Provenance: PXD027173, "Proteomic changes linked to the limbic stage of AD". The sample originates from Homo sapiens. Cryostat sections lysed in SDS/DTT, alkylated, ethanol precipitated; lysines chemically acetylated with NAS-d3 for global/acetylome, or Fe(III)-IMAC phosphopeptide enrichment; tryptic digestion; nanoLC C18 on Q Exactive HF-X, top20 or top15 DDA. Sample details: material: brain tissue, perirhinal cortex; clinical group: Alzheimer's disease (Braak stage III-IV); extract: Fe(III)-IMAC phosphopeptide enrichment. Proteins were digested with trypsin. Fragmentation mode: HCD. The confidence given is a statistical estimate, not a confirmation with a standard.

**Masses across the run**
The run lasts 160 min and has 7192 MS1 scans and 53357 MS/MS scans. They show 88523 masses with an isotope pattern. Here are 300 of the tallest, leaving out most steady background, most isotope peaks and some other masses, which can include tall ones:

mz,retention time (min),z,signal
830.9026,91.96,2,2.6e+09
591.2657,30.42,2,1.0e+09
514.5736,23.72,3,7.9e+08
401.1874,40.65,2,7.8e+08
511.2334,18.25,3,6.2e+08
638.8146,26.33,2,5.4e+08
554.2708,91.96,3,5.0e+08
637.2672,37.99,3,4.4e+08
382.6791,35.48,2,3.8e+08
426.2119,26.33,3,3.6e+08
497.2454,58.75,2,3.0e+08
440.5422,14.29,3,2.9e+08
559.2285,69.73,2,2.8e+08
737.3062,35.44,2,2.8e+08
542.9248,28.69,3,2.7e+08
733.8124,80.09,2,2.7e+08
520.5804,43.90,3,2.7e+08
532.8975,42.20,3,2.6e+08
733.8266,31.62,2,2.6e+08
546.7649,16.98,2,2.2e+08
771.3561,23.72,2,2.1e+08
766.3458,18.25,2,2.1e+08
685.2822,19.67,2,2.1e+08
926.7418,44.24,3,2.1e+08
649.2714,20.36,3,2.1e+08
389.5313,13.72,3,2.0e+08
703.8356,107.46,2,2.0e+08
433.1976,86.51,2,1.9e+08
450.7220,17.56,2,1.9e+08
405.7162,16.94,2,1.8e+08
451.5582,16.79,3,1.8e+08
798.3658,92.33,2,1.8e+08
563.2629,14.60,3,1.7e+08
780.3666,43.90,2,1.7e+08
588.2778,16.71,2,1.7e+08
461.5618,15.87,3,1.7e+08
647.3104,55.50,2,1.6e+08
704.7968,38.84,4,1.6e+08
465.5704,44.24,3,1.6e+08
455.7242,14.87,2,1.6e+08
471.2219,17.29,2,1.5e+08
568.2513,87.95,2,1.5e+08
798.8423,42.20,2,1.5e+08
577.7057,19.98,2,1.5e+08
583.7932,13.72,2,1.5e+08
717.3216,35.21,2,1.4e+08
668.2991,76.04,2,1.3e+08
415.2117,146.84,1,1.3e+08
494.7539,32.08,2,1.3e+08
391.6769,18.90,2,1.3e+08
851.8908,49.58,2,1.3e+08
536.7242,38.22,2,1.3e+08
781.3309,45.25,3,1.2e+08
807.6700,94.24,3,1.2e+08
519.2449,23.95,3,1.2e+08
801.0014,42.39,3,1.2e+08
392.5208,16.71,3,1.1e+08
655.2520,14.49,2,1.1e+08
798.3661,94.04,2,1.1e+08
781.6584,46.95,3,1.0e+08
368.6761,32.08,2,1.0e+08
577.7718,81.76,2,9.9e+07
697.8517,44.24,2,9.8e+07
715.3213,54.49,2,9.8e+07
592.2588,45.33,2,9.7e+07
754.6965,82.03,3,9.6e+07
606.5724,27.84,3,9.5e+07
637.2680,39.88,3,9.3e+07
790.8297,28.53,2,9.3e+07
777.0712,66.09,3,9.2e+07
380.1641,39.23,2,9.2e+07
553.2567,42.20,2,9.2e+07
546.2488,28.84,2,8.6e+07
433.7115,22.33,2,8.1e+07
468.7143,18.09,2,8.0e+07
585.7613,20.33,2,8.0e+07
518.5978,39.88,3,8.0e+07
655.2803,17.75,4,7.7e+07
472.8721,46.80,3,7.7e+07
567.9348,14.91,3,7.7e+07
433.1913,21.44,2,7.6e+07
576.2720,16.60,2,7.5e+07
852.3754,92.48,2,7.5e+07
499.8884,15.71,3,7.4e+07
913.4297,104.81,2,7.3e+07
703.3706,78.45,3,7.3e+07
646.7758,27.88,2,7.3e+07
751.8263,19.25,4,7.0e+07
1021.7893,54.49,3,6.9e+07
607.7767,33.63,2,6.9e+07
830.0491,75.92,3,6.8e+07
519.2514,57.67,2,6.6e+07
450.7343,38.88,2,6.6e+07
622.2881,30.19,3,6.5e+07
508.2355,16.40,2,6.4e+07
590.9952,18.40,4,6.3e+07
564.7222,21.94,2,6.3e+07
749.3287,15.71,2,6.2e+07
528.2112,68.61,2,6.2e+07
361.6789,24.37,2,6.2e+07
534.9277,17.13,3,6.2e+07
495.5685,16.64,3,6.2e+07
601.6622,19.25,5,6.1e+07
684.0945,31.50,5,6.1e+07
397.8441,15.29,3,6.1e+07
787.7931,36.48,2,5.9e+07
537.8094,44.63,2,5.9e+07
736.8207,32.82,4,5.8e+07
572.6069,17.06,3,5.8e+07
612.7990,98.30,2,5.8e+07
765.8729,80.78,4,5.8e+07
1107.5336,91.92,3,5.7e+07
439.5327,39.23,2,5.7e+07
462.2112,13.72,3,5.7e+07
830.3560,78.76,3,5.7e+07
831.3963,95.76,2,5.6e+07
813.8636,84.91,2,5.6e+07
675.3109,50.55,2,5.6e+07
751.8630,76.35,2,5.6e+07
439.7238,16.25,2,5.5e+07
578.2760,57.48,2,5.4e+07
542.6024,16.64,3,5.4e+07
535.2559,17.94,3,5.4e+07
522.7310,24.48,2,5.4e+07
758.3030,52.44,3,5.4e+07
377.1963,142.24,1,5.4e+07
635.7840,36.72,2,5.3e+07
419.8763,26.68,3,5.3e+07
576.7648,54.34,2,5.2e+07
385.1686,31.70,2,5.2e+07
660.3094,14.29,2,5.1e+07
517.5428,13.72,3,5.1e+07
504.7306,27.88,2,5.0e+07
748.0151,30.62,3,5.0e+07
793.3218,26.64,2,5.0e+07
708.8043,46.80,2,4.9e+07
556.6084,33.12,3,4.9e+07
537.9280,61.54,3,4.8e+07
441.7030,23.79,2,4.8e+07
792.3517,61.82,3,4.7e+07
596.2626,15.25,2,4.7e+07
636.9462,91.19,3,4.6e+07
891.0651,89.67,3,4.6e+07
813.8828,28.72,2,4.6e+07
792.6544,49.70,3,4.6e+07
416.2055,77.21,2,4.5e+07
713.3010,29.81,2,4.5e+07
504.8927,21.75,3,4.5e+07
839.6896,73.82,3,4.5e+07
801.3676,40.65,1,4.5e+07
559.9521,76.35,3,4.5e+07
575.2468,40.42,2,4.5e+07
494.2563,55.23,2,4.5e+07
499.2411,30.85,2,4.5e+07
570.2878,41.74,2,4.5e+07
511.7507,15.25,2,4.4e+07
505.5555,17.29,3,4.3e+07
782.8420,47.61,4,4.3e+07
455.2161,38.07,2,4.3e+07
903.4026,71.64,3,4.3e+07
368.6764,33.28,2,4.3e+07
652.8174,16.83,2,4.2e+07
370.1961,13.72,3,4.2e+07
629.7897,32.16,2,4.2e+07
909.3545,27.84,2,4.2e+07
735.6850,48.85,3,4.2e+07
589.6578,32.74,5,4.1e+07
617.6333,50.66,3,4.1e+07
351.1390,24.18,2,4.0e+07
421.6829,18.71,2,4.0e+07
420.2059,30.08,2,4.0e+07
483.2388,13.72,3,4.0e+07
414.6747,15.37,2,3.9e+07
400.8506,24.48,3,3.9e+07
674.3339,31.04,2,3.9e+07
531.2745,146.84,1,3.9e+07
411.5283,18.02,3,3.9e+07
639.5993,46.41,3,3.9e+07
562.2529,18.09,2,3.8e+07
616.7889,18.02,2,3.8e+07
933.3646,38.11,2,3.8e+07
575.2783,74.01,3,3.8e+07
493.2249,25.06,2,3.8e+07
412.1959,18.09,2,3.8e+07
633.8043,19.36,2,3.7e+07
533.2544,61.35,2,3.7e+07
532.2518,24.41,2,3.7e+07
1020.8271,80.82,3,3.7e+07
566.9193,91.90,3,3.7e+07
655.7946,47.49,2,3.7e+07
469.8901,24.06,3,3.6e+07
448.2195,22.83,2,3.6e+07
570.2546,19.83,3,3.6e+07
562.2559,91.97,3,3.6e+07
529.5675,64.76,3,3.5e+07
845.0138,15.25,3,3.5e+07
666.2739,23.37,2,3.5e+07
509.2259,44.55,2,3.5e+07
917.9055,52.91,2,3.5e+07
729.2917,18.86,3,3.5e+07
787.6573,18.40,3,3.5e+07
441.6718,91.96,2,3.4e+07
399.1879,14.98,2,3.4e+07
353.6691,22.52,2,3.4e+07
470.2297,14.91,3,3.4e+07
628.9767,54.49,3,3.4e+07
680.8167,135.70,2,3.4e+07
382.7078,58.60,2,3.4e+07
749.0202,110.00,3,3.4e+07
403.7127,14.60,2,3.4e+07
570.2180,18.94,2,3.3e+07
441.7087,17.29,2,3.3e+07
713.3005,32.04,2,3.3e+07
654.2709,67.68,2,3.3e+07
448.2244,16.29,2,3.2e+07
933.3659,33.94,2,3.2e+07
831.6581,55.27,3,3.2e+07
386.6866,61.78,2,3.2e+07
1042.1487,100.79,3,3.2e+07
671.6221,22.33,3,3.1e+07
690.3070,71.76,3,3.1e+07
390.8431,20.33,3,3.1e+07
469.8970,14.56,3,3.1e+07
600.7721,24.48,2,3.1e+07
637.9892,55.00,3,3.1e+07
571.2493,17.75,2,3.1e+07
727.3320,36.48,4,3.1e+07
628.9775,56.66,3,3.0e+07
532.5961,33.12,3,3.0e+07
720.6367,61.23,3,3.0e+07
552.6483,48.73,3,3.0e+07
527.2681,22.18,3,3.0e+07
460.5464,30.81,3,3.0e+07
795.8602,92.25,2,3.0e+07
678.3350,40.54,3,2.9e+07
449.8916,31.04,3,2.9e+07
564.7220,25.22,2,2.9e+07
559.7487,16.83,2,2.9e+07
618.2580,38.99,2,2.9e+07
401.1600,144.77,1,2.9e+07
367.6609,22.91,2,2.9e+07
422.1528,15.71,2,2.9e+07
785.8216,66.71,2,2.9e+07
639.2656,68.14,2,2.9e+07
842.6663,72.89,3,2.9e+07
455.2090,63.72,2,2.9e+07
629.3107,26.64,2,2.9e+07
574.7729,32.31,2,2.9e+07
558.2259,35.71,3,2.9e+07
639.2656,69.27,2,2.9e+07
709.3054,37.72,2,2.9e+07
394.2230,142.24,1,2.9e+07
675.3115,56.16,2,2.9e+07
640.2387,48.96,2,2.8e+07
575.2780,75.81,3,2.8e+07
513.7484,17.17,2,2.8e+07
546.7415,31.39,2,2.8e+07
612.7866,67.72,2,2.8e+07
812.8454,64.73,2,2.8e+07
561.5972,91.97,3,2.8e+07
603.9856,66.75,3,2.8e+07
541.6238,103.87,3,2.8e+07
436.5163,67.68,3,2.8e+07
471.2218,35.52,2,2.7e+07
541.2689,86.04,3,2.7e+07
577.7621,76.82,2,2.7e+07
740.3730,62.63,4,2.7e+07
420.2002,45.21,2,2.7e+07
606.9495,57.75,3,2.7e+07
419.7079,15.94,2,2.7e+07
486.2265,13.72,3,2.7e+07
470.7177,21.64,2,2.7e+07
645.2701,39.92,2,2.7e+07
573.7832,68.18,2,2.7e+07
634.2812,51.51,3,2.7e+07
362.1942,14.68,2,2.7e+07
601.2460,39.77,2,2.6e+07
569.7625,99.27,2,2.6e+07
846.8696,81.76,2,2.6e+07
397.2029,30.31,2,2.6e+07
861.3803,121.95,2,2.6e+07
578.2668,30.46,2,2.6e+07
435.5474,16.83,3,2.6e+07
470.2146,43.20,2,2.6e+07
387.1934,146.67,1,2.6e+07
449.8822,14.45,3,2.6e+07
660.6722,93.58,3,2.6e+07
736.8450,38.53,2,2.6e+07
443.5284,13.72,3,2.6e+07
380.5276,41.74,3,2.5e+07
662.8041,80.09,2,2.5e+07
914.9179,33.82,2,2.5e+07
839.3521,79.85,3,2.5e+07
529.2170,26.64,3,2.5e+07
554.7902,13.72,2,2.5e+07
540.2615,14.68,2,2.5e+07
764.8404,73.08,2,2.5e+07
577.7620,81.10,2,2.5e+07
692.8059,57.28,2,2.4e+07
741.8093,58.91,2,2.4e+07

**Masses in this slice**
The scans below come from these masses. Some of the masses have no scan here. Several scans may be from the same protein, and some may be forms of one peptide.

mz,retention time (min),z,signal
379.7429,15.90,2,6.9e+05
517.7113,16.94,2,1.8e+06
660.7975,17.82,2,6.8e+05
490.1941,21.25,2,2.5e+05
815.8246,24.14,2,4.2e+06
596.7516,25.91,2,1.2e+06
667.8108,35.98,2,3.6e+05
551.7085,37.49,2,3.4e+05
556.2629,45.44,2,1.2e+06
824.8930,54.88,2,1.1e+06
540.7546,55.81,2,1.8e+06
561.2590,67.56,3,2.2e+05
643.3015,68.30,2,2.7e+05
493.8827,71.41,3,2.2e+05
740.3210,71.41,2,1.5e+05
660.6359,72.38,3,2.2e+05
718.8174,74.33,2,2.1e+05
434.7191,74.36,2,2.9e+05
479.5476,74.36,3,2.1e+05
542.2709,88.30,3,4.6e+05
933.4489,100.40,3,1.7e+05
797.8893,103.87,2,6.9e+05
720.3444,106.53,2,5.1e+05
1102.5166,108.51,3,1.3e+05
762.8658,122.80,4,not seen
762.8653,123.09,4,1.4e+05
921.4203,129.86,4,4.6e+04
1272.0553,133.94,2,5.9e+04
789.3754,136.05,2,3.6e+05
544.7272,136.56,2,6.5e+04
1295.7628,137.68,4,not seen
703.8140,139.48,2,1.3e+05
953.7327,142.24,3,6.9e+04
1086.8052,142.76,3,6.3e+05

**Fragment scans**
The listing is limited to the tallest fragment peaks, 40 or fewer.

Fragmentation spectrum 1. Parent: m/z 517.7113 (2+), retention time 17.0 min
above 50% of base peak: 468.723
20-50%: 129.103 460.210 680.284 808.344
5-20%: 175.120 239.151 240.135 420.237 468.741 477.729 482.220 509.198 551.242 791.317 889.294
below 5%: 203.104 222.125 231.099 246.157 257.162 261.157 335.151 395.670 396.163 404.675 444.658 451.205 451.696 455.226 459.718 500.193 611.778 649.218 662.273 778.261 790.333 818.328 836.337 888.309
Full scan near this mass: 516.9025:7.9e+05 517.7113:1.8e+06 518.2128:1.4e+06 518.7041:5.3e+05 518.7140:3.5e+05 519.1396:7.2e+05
What each peak is:
- y1, 175.120
- y2, 335.151
- y3, 482.220
- y4, 649.218
- y5, 778.261
- b2, 257.162
- y4-H3PO4, 551.242
- y5-H3PO4, 680.284
- y6-H3PO4, 808.344
- y6-H2O, 888.309
- y6-NH3, 889.294
- y6-H3PO4++, 404.675
- y6-H2O++, 444.658
- b2-H2O, 239.151
- b2-NH3, 240.135
- b4-H3PO4, 455.226
- precursor-H3PO4++, 468.723
- precursor-NH3++, 509.198
Suggested sequence: KQES[Phospho]FC[Carbamidomethyl]R 0.99

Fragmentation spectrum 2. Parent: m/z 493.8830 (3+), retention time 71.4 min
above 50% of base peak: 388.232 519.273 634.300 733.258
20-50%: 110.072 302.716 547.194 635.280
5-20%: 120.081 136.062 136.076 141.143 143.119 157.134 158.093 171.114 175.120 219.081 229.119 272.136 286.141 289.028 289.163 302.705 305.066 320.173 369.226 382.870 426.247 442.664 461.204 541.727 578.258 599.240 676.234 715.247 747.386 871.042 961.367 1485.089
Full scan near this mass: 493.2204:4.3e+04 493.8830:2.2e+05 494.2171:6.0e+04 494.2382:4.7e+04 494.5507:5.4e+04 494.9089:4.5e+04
What each peak is:
- y1, 175.120
- y2, 289.163
- y3, 388.232
- y4, 519.273
- y5, 634.300
- y6, 747.386
- b2, 305.066
- b4, 547.194
- b5, 676.234
- b6, 733.258
- b8, 961.367
- y1-NH3, 158.093
- y2-NH3, 272.136
- b3-H3PO4, 320.173
- b5-H3PO4, 578.258
- b6-H3PO4, 635.280
- b6-H2O, 715.247
- internal GL-CO, 143.119
- internal GL, 171.114
- internal LD, 229.119
- internal GLD, 286.141
- immonium H, 110.072
Suggested sequence: HS[Phospho]LEEGLDMVNR 0.99

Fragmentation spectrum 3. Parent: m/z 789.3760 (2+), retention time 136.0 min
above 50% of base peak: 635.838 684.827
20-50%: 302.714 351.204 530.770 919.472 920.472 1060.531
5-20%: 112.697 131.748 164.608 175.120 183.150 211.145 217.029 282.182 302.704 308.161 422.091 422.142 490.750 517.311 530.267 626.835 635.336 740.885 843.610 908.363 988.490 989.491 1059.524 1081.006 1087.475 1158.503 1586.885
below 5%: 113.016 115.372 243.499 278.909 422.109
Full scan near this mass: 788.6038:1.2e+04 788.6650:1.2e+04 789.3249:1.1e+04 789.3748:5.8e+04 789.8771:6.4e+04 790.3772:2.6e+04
What each peak is:
- y1, 175.120
- y5, 517.311
- y9, 919.472
- b3, 308.161
- y10-H3PO4, 988.490
- y11-H3PO4, 1059.524
- y11-H3PO4++, 530.267
- y13-H3PO4++, 635.336
Suggested sequence: [Gln->pyro-Glu]-QVPLAS[Phospho]PSSMSAALR 0.99

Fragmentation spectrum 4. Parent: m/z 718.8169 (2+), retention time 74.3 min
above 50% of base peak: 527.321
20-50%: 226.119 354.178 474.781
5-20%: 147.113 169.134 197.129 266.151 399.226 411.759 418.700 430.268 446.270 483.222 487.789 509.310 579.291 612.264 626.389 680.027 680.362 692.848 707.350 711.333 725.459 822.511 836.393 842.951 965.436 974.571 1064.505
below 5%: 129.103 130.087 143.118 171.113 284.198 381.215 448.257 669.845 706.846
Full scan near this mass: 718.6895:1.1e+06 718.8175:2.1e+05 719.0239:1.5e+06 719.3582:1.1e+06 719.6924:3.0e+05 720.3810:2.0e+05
What each peak is:
- y1, 147.113
- b2, 171.113
- b3, 284.198
- b6, 707.350
- y1-H2O, 129.103
- y1-NH3, 130.087
- a2, 143.118
Suggested sequence: GLLT[Phospho]EIQC[Carbamidomethyl]KS[Phospho]K 0.90

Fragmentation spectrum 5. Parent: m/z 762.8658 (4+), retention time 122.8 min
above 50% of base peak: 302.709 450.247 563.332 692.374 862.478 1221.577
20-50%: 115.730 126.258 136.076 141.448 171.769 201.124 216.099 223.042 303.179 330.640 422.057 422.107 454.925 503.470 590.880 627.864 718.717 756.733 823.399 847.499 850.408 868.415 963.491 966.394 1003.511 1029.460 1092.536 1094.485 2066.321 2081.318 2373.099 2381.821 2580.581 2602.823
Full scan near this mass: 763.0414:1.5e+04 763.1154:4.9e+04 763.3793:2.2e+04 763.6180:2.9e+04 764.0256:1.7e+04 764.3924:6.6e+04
What each peak is:
- y2, 303.179
- y3, 450.247
- y4, 563.332
- y5, 692.374
- y7, 862.478
- b2, 201.124
- b9, 966.394
- b19++, 1029.460
- b9-H3PO4, 868.415
Suggested sequence: SLSSS[Phospho]PQAQPPRPAELSDEEVAELFQR 0.55; SLS[Phospho]SSPQAQPPRPAELSDEEVAELFQR 0.15; SLSS[Phospho]SPQAQPPRPAELSDEEVAELFQR 0.15

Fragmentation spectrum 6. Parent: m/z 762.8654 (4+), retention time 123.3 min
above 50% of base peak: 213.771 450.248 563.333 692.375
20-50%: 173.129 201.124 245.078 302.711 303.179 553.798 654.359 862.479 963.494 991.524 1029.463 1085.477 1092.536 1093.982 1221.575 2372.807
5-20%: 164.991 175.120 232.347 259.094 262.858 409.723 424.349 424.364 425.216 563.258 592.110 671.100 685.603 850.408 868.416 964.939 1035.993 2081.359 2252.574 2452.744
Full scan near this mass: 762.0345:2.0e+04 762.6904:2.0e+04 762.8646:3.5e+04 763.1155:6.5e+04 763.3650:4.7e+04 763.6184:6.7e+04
What each peak is:
- y1, 175.120
- y2, 303.179
- y3, 450.248
- y4, 563.333
- y5, 692.375
- y7, 862.479
- y8, 991.524
- b2, 201.124
- b18++, 964.939
- b19++, 1029.463
- b20++, 1093.982
- b9-H3PO4, 868.416
- b20-NH3++, 1085.477
- a2, 173.129
- internal DE, 245.078
- internal EE, 259.094
- internal PQAQ, 425.216
Suggested sequence: SLSSS[Phospho]PQAQPPRPAELSDEEVAELFQR 0.55; SLS[Phospho]SSPQAQPPRPAELSDEEVAELFQR 0.15; SLSS[Phospho]SPQAQPPRPAELSDEEVAELFQR 0.15

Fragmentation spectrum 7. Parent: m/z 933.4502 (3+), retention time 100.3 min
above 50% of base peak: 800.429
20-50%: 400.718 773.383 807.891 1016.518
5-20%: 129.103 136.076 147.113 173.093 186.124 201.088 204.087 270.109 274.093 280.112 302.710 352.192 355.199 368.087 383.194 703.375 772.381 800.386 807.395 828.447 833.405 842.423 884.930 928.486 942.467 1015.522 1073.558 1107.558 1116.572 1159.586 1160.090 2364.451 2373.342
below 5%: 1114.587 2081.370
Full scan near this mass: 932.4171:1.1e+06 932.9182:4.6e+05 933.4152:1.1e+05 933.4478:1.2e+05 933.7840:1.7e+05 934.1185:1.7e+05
What each peak is:
- y7, 703.375
- y7++, 352.192
- y8, 800.429
- y8++, 400.718
- y9, 928.486
- y10, 1015.522
- y11, 1114.587
- y22++, 1159.586
- b2, 201.088
- b3, 368.087
- y21-NH3++, 1107.558
- b3-H3PO4, 270.109
- b4-H3PO4, 383.194
- b8-H3PO4, 833.405
- a2, 173.093
- internal GK, 186.124
- internal PGSL, 355.199
- immonium Y, 136.076
Suggested sequence: AES[Phospho]ISSLYGKPQLDDVSQPPGSLSSR 0.90

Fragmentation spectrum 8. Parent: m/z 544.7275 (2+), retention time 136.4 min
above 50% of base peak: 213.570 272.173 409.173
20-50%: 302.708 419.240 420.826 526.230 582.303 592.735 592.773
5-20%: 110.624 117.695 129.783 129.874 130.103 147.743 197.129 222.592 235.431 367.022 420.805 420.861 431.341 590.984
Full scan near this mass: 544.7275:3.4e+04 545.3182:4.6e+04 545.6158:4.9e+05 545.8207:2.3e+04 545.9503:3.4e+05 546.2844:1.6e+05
What each peak is:
- y2, 272.173
- y3, 419.240
- y4, 582.303
- b4-H3PO4, 409.173
- a2, 197.129
Suggested sequence: [Gln->pyro-Glu]-QIS[Phospho]DYFPR 0.65

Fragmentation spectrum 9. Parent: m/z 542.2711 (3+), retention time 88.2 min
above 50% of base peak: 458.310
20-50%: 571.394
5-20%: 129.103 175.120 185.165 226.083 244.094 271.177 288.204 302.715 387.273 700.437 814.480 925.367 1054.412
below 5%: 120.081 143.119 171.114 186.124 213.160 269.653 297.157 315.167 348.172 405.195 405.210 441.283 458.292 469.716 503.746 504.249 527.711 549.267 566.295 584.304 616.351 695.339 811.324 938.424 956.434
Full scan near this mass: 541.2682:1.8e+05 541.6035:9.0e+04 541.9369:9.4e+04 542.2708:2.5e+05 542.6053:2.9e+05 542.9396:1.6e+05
What each peak is:
- y1, 175.120
- y2, 288.204
- y3, 387.273
- y4, 458.310
- y5, 571.394
- y6, 700.437
- y7, 814.480
- b2, 186.124
- b3, 315.167
- b7, 811.324
- b8, 925.367
- b9, 1054.412
- b9++, 527.711
- y2-NH3, 271.177
- y4-NH3, 441.283
- b3-H2O, 297.157
- b6-H3PO4, 584.304
- b9-H3PO4, 956.434
- internal AV-CO, 143.119
- internal AV, 171.114
- internal VL-CO, 185.165
- internal VL, 213.160
- internal EN-H2O, 226.083
- internal EN, 244.094
Suggested sequence: GKESS[Phospho]IENEIAVLR 0.55; GKES[Phospho]SIENEIAVLR 0.45

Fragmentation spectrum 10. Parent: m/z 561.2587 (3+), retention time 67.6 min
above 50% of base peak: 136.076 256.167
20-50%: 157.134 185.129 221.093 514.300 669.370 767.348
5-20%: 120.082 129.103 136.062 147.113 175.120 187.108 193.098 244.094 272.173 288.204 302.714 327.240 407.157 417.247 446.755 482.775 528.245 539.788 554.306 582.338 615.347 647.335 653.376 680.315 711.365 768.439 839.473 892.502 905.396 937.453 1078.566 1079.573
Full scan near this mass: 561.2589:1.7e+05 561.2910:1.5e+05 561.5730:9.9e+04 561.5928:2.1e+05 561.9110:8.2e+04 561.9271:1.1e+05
What each peak is:
- y1, 147.113
- y4, 417.247
- y5, 554.306
- y6, 653.376
- b2, 221.093
- b4, 407.157
- y1-H2O, 129.103
- y9-H3PO4, 892.502
- y9-H3PO4++, 446.755
- y11-H3PO4, 1078.566
- y11-H3PO4++, 539.788
- a2, 193.098
- internal GAD, 244.094
- immonium Y, 136.076
- y11-H3PO4 M+1, 1079.573
Suggested sequence: YGADVDAGS[Phospho]IVHAAQK 0.99

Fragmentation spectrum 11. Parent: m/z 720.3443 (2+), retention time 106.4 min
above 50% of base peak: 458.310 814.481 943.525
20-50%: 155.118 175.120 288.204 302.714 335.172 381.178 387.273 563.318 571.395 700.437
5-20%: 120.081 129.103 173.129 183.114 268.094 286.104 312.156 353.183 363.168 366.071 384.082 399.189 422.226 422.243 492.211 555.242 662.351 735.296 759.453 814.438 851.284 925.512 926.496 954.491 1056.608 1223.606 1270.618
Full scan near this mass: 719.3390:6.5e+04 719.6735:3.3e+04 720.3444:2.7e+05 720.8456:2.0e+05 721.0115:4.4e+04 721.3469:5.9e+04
What each peak is:
- y1, 175.120
- y2, 288.204
- y3, 387.273
- y4, 458.310
- y5, 571.395
- y6, 700.437
- y7, 814.481
- y8, 943.525
- y9, 1056.608
- y10, 1223.606
- b3, 384.082
- y8-H2O, 925.512
- y8-NH3, 926.496
- y10-H3PO4++, 563.318
- b3-H3PO4, 286.104
- b3-H2O, 366.071
- b4-H3PO4, 399.189
- b7-H2O, 851.284
Suggested sequence: ESS[Phospho]IENEIAVLR 0.90; ES[Phospho]SIENEIAVLR 0.05

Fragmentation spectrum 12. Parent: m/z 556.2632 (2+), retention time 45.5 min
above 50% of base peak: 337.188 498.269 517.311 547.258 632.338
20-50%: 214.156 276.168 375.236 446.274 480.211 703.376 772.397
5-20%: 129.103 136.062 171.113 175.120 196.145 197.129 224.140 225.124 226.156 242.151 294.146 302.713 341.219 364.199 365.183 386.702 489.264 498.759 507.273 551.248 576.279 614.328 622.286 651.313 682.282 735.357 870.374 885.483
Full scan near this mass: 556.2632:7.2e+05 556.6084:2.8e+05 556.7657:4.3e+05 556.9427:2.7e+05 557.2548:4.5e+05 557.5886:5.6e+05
What each peak is:
- y1, 175.120
- y2, 276.168
- y3, 375.236
- y4, 446.274
- y5, 517.311
- y6, 632.338
- y7, 703.376
- y8, 870.374
- b2, 242.151
- y6-H2O, 614.328
- y8-H3PO4, 772.397
- y8-H3PO4++, 386.702
- y9-H3PO4, 885.483
- b2-H2O, 224.140
- b2-NH3, 225.124
- a2, 214.156
- precursor-H3PO4++, 507.273
- precursor-H2O++, 547.258
- internal AV, 171.113
Suggested sequence: QLS[Phospho]ADAAVTR 0.99

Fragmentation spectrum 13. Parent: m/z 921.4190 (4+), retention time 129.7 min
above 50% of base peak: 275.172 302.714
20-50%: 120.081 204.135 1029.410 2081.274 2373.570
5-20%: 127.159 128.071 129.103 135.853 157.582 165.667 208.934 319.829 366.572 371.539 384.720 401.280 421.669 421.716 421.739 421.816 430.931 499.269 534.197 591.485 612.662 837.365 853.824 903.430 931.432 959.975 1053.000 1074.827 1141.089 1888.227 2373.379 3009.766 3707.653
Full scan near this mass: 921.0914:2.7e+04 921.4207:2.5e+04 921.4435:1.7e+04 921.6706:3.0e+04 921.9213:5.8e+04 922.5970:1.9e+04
What each peak is:
- y2, 204.135
- y3, 275.172
- y10, 1029.410
- b19++, 903.430
- b20++, 959.975
- b22++, 1053.000
- y1-H2O, 129.103
- y10-H3PO4, 931.432
- immonium F, 120.081
Suggested sequence: EGITGPPADSSKPIGPDDAIDALSSDFTC[Carbamidomethyl]GS[Phospho]PTAAGK 0.55

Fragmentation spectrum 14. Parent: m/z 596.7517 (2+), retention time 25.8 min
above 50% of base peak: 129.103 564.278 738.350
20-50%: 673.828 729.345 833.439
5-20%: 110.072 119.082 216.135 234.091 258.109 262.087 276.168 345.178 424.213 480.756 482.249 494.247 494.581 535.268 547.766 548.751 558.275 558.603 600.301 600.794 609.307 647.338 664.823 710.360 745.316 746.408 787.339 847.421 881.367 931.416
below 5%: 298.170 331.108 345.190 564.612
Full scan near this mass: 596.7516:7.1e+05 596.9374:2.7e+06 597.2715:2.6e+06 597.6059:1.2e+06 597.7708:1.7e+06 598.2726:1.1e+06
What each peak is:
- y7, 745.316
- y9, 931.416
- b2, 262.087
- y1-H2O, 129.103
- y7-H3PO4, 647.338
- y8-H3PO4, 746.408
- y9-H3PO4, 833.439
- b3-H2O, 331.108
- a2, 234.091
- precursor-H3PO4++, 547.766
Suggested sequence: TC[Carbamidomethyl]SVS[Phospho]SSGSIK 0.35; TC[Carbamidomethyl]SVSSSGS[Phospho]IK 0.20; TC[Carbamidomethyl]SVSS[Phospho]SGSIK 0.20; TC[Carbamidomethyl]SVSSS[Phospho]GSIK 0.15

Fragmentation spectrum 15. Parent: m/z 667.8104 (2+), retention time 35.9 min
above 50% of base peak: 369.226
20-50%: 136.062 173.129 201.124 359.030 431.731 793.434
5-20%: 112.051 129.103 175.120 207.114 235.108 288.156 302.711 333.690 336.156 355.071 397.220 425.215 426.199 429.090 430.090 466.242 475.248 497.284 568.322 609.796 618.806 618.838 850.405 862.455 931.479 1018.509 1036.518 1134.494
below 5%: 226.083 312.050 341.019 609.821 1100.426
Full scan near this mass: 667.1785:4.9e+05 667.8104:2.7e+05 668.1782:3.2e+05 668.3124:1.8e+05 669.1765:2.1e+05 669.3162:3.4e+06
What each peak is:
- y1, 175.120
- y3, 369.226
- y4, 497.284
- y5, 568.322
- y7, 793.434
- y7++, 397.220
- y10, 1134.494
- b2, 201.124
- b3, 288.156
- y8-H3PO4, 862.455
- y8-H3PO4++, 431.731
- y9-H3PO4++, 475.248
- y10-H3PO4, 1036.518
- a2, 173.129
- internal PQAQ, 425.215
Suggested sequence: SLSSS[Phospho]PQAQPPR 0.98

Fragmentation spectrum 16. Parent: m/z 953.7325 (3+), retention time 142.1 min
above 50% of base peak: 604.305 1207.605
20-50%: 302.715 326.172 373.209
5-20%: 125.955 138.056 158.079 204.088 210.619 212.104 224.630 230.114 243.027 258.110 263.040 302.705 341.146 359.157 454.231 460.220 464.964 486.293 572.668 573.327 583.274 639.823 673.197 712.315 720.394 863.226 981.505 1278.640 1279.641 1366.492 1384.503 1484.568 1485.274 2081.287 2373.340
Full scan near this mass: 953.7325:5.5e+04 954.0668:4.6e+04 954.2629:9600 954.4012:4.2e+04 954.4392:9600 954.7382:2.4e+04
What each peak is:
- y3, 373.209
- y4, 486.293
- y5, 573.327
- y6, 720.394
- y8, 981.505
- y10, 1207.605
- y10++, 604.305
- y11, 1278.640
- y11++, 639.823
- b3, 326.172
- b4, 454.231
- b5, 583.274
- b6, 712.315
- b12-H3PO4, 1384.503
- internal TQ-H2O, 212.104
- internal TQ, 230.114
- internal QE, 258.110
- internal PEN, 341.146
- internal TQE, 359.157
- y11 M+1, 1279.641
Suggested sequence: [Gln->pyro-Glu]-QITQEEDDS[Phospho]DEEVAPENFFSLPEK 0.99

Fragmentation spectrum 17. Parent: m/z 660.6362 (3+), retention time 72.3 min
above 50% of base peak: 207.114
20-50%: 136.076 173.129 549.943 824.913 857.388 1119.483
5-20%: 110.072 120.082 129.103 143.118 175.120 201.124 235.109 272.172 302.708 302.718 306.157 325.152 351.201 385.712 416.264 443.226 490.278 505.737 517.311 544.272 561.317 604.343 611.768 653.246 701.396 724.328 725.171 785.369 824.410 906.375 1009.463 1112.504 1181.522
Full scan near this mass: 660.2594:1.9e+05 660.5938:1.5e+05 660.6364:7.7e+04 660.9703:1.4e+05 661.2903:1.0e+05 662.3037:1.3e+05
What each peak is:
- y1, 175.120
- y3, 416.264
- y4, 517.311
- y5, 604.343
- y6, 701.396
- y6++, 351.201
- b2, 235.109
- b11, 1112.504
- y7-H3PO4++, 385.712
- y8-H3PO4++, 443.226
- y16-H3PO4++, 824.410
- b12-H3PO4, 1181.522
- a2, 207.114
- internal PAH, 306.157
- internal PAHLA, 490.278
- internal PAHLAA, 561.317
- immonium H, 110.072
- immonium F, 120.082
- y16-H3PO4++ M+1, 824.913
Suggested sequence: SFPAHLAADSDS[Phospho]PSTQLR 0.90

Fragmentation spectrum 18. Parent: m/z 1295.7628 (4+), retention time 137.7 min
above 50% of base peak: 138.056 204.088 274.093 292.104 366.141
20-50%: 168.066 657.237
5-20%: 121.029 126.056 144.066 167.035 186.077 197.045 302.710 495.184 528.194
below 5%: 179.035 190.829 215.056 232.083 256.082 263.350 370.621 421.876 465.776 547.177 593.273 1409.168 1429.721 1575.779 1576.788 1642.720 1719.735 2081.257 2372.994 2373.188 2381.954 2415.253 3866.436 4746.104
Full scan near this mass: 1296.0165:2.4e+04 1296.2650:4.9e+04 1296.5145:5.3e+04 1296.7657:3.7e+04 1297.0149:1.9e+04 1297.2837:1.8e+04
What each peak is: no ion series assigned
Suggested sequence: not identified

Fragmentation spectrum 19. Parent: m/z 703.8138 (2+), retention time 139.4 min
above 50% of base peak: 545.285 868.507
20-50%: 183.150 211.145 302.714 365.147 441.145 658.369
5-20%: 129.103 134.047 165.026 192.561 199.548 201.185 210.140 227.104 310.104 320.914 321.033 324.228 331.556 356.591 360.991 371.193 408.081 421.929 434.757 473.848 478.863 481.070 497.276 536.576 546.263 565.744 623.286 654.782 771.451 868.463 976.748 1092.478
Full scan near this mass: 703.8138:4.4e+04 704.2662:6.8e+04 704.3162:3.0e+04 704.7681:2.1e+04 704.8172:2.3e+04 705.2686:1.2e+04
What each peak is:
- y4, 545.285
- y5, 658.369
- y6, 771.451
- y7, 868.507
- y7++, 434.757
- b3, 408.081
- b3-H3PO4, 310.104
- b4-H3PO4, 441.145
- internal PI-CO, 183.150
- internal PI, 211.145
- internal PIL, 324.228
Suggested sequence: [Gln->pyro-Glu]-QES[Phospho]MPILPSWR 0.99

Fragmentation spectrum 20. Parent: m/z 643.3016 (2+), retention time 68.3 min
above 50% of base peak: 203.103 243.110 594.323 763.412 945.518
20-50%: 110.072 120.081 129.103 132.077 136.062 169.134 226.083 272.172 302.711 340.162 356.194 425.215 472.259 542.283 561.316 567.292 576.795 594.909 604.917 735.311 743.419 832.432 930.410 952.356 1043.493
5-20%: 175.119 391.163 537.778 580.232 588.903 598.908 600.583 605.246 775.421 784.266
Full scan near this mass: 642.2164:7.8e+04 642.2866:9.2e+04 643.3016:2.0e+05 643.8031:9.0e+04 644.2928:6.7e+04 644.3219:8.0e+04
What each peak is:
- y2, 203.103
- y3, 340.162
- y5, 567.292
- y7, 763.412
- y8, 930.410
- y9, 1043.493
- b2, 243.110
- b3, 356.194
- y8-H3PO4, 832.432
- y9-H3PO4, 945.518
- b2-NH3, 226.083
- b4-H3PO4, 425.215
- internal PVNIH, 561.316
- immonium H, 110.072
Suggested sequence: NQLS[Phospho]PVNIHPS 0.99

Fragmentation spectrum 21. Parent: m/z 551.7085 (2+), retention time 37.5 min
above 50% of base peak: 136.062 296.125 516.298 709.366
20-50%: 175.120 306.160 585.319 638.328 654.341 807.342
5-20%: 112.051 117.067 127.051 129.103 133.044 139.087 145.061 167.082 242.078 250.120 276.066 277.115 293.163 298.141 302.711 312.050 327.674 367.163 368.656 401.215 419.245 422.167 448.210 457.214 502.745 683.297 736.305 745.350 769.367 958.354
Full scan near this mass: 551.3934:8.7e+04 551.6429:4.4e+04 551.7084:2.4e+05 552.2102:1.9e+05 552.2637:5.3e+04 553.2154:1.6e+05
What each peak is:
- y1, 175.120
- y2, 306.160
- y3, 419.245
- y4, 516.298
- y5, 683.297
- y6++, 422.167
- y7, 958.354
- b2, 145.061
- y5-H3PO4, 585.319
- y5-H3PO4++, 293.163
- y6-H3PO4, 745.350
- b2-H2O, 127.051
- b3-H2O, 242.078
- a2, 117.067
- immonium C(cam), 133.044
Suggested sequence: GSDC[Carbamidomethyl]S[Phospho]PIMR 0.99

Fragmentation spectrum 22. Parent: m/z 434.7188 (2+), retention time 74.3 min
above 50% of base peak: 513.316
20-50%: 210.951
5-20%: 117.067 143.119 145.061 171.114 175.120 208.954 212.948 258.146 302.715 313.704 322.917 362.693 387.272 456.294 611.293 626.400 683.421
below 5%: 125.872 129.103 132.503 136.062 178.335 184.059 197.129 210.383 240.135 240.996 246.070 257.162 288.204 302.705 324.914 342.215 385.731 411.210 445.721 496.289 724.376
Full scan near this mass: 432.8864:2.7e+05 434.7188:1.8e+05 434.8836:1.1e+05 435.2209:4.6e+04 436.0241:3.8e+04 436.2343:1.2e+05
What each peak is:
- y1, 175.120
- y2, 288.204
- y3, 387.272
- y5, 611.293
- y6, 724.376
- y6++, 362.693
- b2, 145.061
- b3, 258.146
- y4-H3PO4, 456.294
- y5-H3PO4, 513.316
- y5-H3PO4++, 257.162
- y6-H3PO4, 626.400
- y6-H3PO4++, 313.704
- y7-H3PO4, 683.421
- y7-H3PO4++, 342.215
- b3-H2O, 240.135
- a2, 117.067
- precursor-H3PO4++, 385.731
- internal GL-CO, 143.119
- internal GL, 171.114
Suggested sequence: SGLGS[Phospho]VLR 0.99

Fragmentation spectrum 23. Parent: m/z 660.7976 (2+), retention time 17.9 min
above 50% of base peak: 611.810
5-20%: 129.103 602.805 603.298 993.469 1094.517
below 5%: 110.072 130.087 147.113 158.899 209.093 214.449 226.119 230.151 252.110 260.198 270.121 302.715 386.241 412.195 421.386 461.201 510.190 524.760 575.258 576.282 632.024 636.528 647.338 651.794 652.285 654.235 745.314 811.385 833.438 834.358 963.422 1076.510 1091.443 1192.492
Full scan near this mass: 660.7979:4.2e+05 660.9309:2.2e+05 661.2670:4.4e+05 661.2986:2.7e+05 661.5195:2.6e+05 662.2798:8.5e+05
What each peak is:
- y1, 147.113
- y2, 260.198
- y7, 745.314
- y10, 1091.443
- y11, 1192.492
- b2, 230.151
- b5, 576.282
- y1-H2O, 129.103
- y1-NH3, 130.087
- y4-H3PO4, 386.241
- y7-H3PO4, 647.338
- y9-H3PO4, 833.438
- y10-H3PO4, 993.469
- y11-H3PO4, 1094.517
- b10-H3PO4, 963.422
- b11-H3PO4, 1076.510
- precursor-H3PO4++, 611.810
- precursor-H2O++, 651.794
- precursor-NH3++, 652.285
Suggested sequence: KTC[Carbamidomethyl]SVSSSGS[Phospho]IK 0.45; KTC[Carbamidomethyl]SVSSS[Phospho]GSIK 0.25; KTC[Carbamidomethyl]SVSS[Phospho]SGSIK 0.15; KTC[Carbamidomethyl]SVS[Phospho]SSGSIK 0.15

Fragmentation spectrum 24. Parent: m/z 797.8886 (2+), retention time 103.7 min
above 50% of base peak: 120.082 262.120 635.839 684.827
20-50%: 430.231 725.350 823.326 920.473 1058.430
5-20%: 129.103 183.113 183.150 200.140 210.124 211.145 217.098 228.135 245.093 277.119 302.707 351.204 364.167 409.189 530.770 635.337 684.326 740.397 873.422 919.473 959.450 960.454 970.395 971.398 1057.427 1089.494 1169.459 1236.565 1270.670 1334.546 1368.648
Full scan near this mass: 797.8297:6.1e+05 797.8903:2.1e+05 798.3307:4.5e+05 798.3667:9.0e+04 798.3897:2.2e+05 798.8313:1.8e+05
What each peak is:
- y9, 919.473
- y13++, 684.326
- b2, 228.135
- y13-H3PO4++, 635.337
- y14-NH3++, 725.350
- b2-H2O, 210.124
- a2, 200.140
Suggested sequence: QVPLAS[Phospho]PSSMSAALR 0.60

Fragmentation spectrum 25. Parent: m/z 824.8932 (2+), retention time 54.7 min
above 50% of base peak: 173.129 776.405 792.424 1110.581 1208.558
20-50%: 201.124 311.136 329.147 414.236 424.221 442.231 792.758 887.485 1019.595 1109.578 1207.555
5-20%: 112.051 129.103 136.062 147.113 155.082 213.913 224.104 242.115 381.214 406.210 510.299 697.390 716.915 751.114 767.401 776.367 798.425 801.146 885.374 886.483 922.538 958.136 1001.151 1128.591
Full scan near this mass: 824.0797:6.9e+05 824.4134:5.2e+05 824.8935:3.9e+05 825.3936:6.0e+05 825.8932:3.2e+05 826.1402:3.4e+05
What each peak is: no ion series assigned
Suggested sequence: none found

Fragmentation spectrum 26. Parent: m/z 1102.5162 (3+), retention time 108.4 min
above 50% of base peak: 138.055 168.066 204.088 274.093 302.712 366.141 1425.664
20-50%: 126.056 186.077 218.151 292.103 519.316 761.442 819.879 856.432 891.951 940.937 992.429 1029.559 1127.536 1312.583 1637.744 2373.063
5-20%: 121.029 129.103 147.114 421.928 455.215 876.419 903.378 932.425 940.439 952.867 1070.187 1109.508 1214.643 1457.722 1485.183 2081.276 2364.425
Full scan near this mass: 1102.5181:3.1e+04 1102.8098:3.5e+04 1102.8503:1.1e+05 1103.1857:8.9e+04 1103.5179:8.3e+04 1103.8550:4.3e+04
What each peak is:
- y1, 147.114
- y2, 218.151
- y5, 519.316
- y7, 761.442
- y11, 1127.536
- y18++, 940.937
- b10, 856.432
- b14, 1312.583
- b15, 1425.664
- b17, 1637.744
- b19++, 940.439
- y1-H2O, 129.103
- y11-H3PO4, 1029.559
- y13-H3PO4, 1214.643
- y15-H3PO4, 1457.722
- y18-H3PO4++, 891.951
- y18-NH3++, 932.425
- internal PDLE, 455.215
Suggested sequence: TGAGGDGLARPEDDLPDLENGQGS[Phospho]AAEISTIAK 0.90

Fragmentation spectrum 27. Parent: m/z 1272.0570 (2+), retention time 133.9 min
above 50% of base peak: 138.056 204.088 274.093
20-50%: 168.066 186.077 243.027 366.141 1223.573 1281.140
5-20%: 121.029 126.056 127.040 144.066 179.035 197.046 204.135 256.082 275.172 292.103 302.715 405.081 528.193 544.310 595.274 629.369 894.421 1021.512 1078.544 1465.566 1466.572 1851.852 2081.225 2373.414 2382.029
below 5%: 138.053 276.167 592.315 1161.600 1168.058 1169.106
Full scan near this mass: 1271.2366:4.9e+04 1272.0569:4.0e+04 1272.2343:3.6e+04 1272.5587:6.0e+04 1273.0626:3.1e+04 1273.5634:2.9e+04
What each peak is:
- y2, 204.135
- y3, 275.172
- y6, 544.310
- y14, 1465.566
- b6, 595.274
- b9, 894.421
- b11, 1078.544
- y14 M+1, 1466.572
Suggested sequence: PIGPDDAIDALSSDFTC[Carbamidomethyl]GS[Phospho]PTAAGK 0.75; PIGPDDAIDALSSDFT[Phospho]C[Carbamidomethyl]GSPTAAGK 0.05

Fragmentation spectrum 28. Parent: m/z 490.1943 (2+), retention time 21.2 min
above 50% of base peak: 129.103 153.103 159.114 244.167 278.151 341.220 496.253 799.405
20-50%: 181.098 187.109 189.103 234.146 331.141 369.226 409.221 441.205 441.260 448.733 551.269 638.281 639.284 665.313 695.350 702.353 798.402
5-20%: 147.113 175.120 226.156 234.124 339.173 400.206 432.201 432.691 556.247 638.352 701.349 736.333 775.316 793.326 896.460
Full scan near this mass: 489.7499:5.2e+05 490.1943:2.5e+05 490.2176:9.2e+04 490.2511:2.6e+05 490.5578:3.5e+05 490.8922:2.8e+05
What each peak is:
- y1, 147.113
- y2, 234.146
- y5, 551.269
- y6, 665.313
- y1-H2O, 129.103
- y4-H2O, 432.201
- b3-H3PO4, 331.141
- precursor-H3PO4++, 441.205
Suggested sequence: S[Phospho]FNTSESK 0.80

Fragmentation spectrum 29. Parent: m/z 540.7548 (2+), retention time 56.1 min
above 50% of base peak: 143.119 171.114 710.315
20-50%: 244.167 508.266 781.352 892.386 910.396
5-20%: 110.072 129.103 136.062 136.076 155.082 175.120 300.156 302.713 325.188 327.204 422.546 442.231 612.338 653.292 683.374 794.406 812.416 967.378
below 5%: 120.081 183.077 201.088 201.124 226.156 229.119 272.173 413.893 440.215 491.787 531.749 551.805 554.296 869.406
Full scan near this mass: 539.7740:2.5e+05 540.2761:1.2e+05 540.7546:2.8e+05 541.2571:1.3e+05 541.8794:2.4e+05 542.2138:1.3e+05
What each peak is:
- y2, 244.167
- y5, 653.292
- y6, 710.315
- y7, 781.352
- y8, 910.396
- b2, 171.114
- b3, 300.156
- y1-H2O, 129.103
- y2-H2O, 226.156
- y3-H3PO4, 327.204
- y4-H3PO4, 442.231
- y6-H3PO4, 612.338
- y7-H3PO4, 683.374
- y8-H3PO4, 812.416
- y8-H2O, 892.386
- a2, 143.119
- precursor-H2O++, 531.749
- internal EA-H2O, 183.077
- internal EA, 201.088
- internal LD-CO, 201.124
- internal LD, 229.119
Suggested sequence: GLEAGLDT[Phospho]PK 0.99

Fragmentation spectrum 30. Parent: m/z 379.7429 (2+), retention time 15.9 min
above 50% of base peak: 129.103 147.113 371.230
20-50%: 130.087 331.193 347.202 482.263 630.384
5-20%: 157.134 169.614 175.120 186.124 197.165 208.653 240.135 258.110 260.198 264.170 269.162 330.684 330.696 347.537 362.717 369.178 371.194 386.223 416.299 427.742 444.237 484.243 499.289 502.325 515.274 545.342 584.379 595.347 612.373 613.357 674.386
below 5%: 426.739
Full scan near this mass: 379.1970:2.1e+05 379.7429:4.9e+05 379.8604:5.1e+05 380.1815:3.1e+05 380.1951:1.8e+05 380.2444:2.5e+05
What each peak is:
- y1, 147.113
- y2, 260.198
- y4, 502.325
- y6, 630.384
- b5, 499.289
- b6, 612.373
- y1-H2O, 129.103
- y1-NH3, 130.087
- y6-NH3, 613.357
- b3-NH3, 240.135
- b4-NH3, 369.178
- b5-NH3, 482.263
- b6-NH3, 595.347
- a6, 584.379
- precursor-NH3++, 371.230
- internal AGE, 258.110
- internal AGEL, 371.194
Suggested sequence: KAGELIK 0.85; KGIEALK 0.10

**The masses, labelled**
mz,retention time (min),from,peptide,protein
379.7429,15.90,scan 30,KAGELIK,RPS6KC1
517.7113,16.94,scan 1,KQES[Phospho]FC[Carbamidomethyl]R,GRIPAP1
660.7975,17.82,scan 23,KTC[Carbamidomethyl]SVSSSGS[Phospho]IK (site uncertain),ELFN2
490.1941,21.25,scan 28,S[Phospho]FNTSESK (uncertain),"RPS6KC1, if the peptide is right"
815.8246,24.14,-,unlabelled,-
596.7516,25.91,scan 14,TC[Carbamidomethyl]SVS[Phospho]SSGSIK (site uncertain),ELFN2
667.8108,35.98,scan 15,SLSSS[Phospho]PQAQPPR,GRIPAP1
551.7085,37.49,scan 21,GSDC[Carbamidomethyl]S[Phospho]PIMR,SYBU
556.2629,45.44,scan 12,QLS[Phospho]ADAAVTR,ELFN2
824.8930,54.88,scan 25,unlabelled,-
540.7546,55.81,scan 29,GLEAGLDT[Phospho]PK,ELFN2
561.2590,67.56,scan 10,YGADVDAGS[Phospho]IVHAAQK,ELFN2
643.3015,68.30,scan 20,NQLS[Phospho]PVNIHPS,SYBU
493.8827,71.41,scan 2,HS[Phospho]LEEGLDMVNR,PABIR2
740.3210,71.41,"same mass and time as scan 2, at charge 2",HS[Phospho]LEEGLDMVNR,PABIR2
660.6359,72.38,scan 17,SFPAHLAADSDS[Phospho]PSTQLR,RPS6KC1
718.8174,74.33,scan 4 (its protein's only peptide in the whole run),GLLT[Phospho]EIQC[Carbamidomethyl]KS[Phospho]K,NR1H4 (rests on one peptide)
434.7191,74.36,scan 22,SGLGS[Phospho]VLR,GRIPAP1
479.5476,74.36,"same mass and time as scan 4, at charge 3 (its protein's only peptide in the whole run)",GLLT[Phospho]EIQC[Carbamidomethyl]KS[Phospho]K,NR1H4 (rests on one peptide)
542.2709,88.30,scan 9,GKESS[Phospho]IENEIAVLR (site uncertain),CAMK1D
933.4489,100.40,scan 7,AES[Phospho]ISSLYGKPQLDDVSQPPGSLSSR,RPS6KC1
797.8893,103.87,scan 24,QVPLAS[Phospho]PSSMSAALR (uncertain),"DOC2A, if the peptide is right"
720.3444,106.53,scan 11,ESS[Phospho]IENEIAVLR (site uncertain),CAMK1D
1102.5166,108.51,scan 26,TGAGGDGLARPEDDLPDLENGQGS[Phospho]AAEISTIAK,ELFN2
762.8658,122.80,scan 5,SLSSS[Phospho]PQAQPPRPAELSDEEVAELFQR (site uncertain),GRIPAP1
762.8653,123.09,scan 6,SLSSS[Phospho]PQAQPPRPAELSDEEVAELFQR (site uncertain),GRIPAP1
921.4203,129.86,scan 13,EGITGPPADSSKPIGPDDAIDALSSDFTC[Carbamidomethyl]GS[Phospho]PTAAGK (uncertain),"CAST, if the peptide is right"
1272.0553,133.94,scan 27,PIGPDDAIDALSSDFTC[Carbamidomethyl]GS[Phospho]PTAAGK (site uncertain),CAST
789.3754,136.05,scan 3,[Gln->pyro-Glu]-QVPLAS[Phospho]PSSMSAALR,DOC2A
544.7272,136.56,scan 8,[Gln->pyro-Glu]-QIS[Phospho]DYFPR (uncertain),"DOC2A (or a close relative), if the peptide is right"
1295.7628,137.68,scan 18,unlabelled,-
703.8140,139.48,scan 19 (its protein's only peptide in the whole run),[Gln->pyro-Glu]-QES[Phospho]MPILPSWR,NYAP1 (rests on one peptide)
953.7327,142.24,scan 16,[Gln->pyro-Glu]-QITQEEDDS[Phospho]DEEVAPENFFSLPEK,PRCC
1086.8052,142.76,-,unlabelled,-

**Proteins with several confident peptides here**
- Scans 1, 5, 6, 15 and 22: 4 peptides of GRIP1-associated protein 1 (GRIPAP1, Q4V328). These scans cover residues 238-244, 688-714 and 771-778 of its 841 residues.
- Scans 7, 17 and 30: 3 peptides of Ribosomal protein S6 kinase delta-1 (RPS6KC1, Q96S38). These scans cover residues 242-248, 300-325 and 549-566 of its 1066 residues. Scan 28 may belong here too.
- Scans 9 and 11: 2 peptides of Calcium/calmodulin-dependent protein kinase type 1D (CAMK1D, Q8IU85). These scans cover residues 61-74 of its 385 residues.
- Scans 10, 12, 14, 23, 26 and 29: 6 peptides of Protein phosphatase 1 regulatory subunit 29 (ELFN2, Q5R3F8). These scans cover residues 443-458, 486-495, 507-539 and 617-638 of its 820 residues.
- Scans 20 and 21: 2 peptides of Syntabulin (SYBU, Q9NX95). These scans cover residues 211-221 and 237-245 of its 663 residues.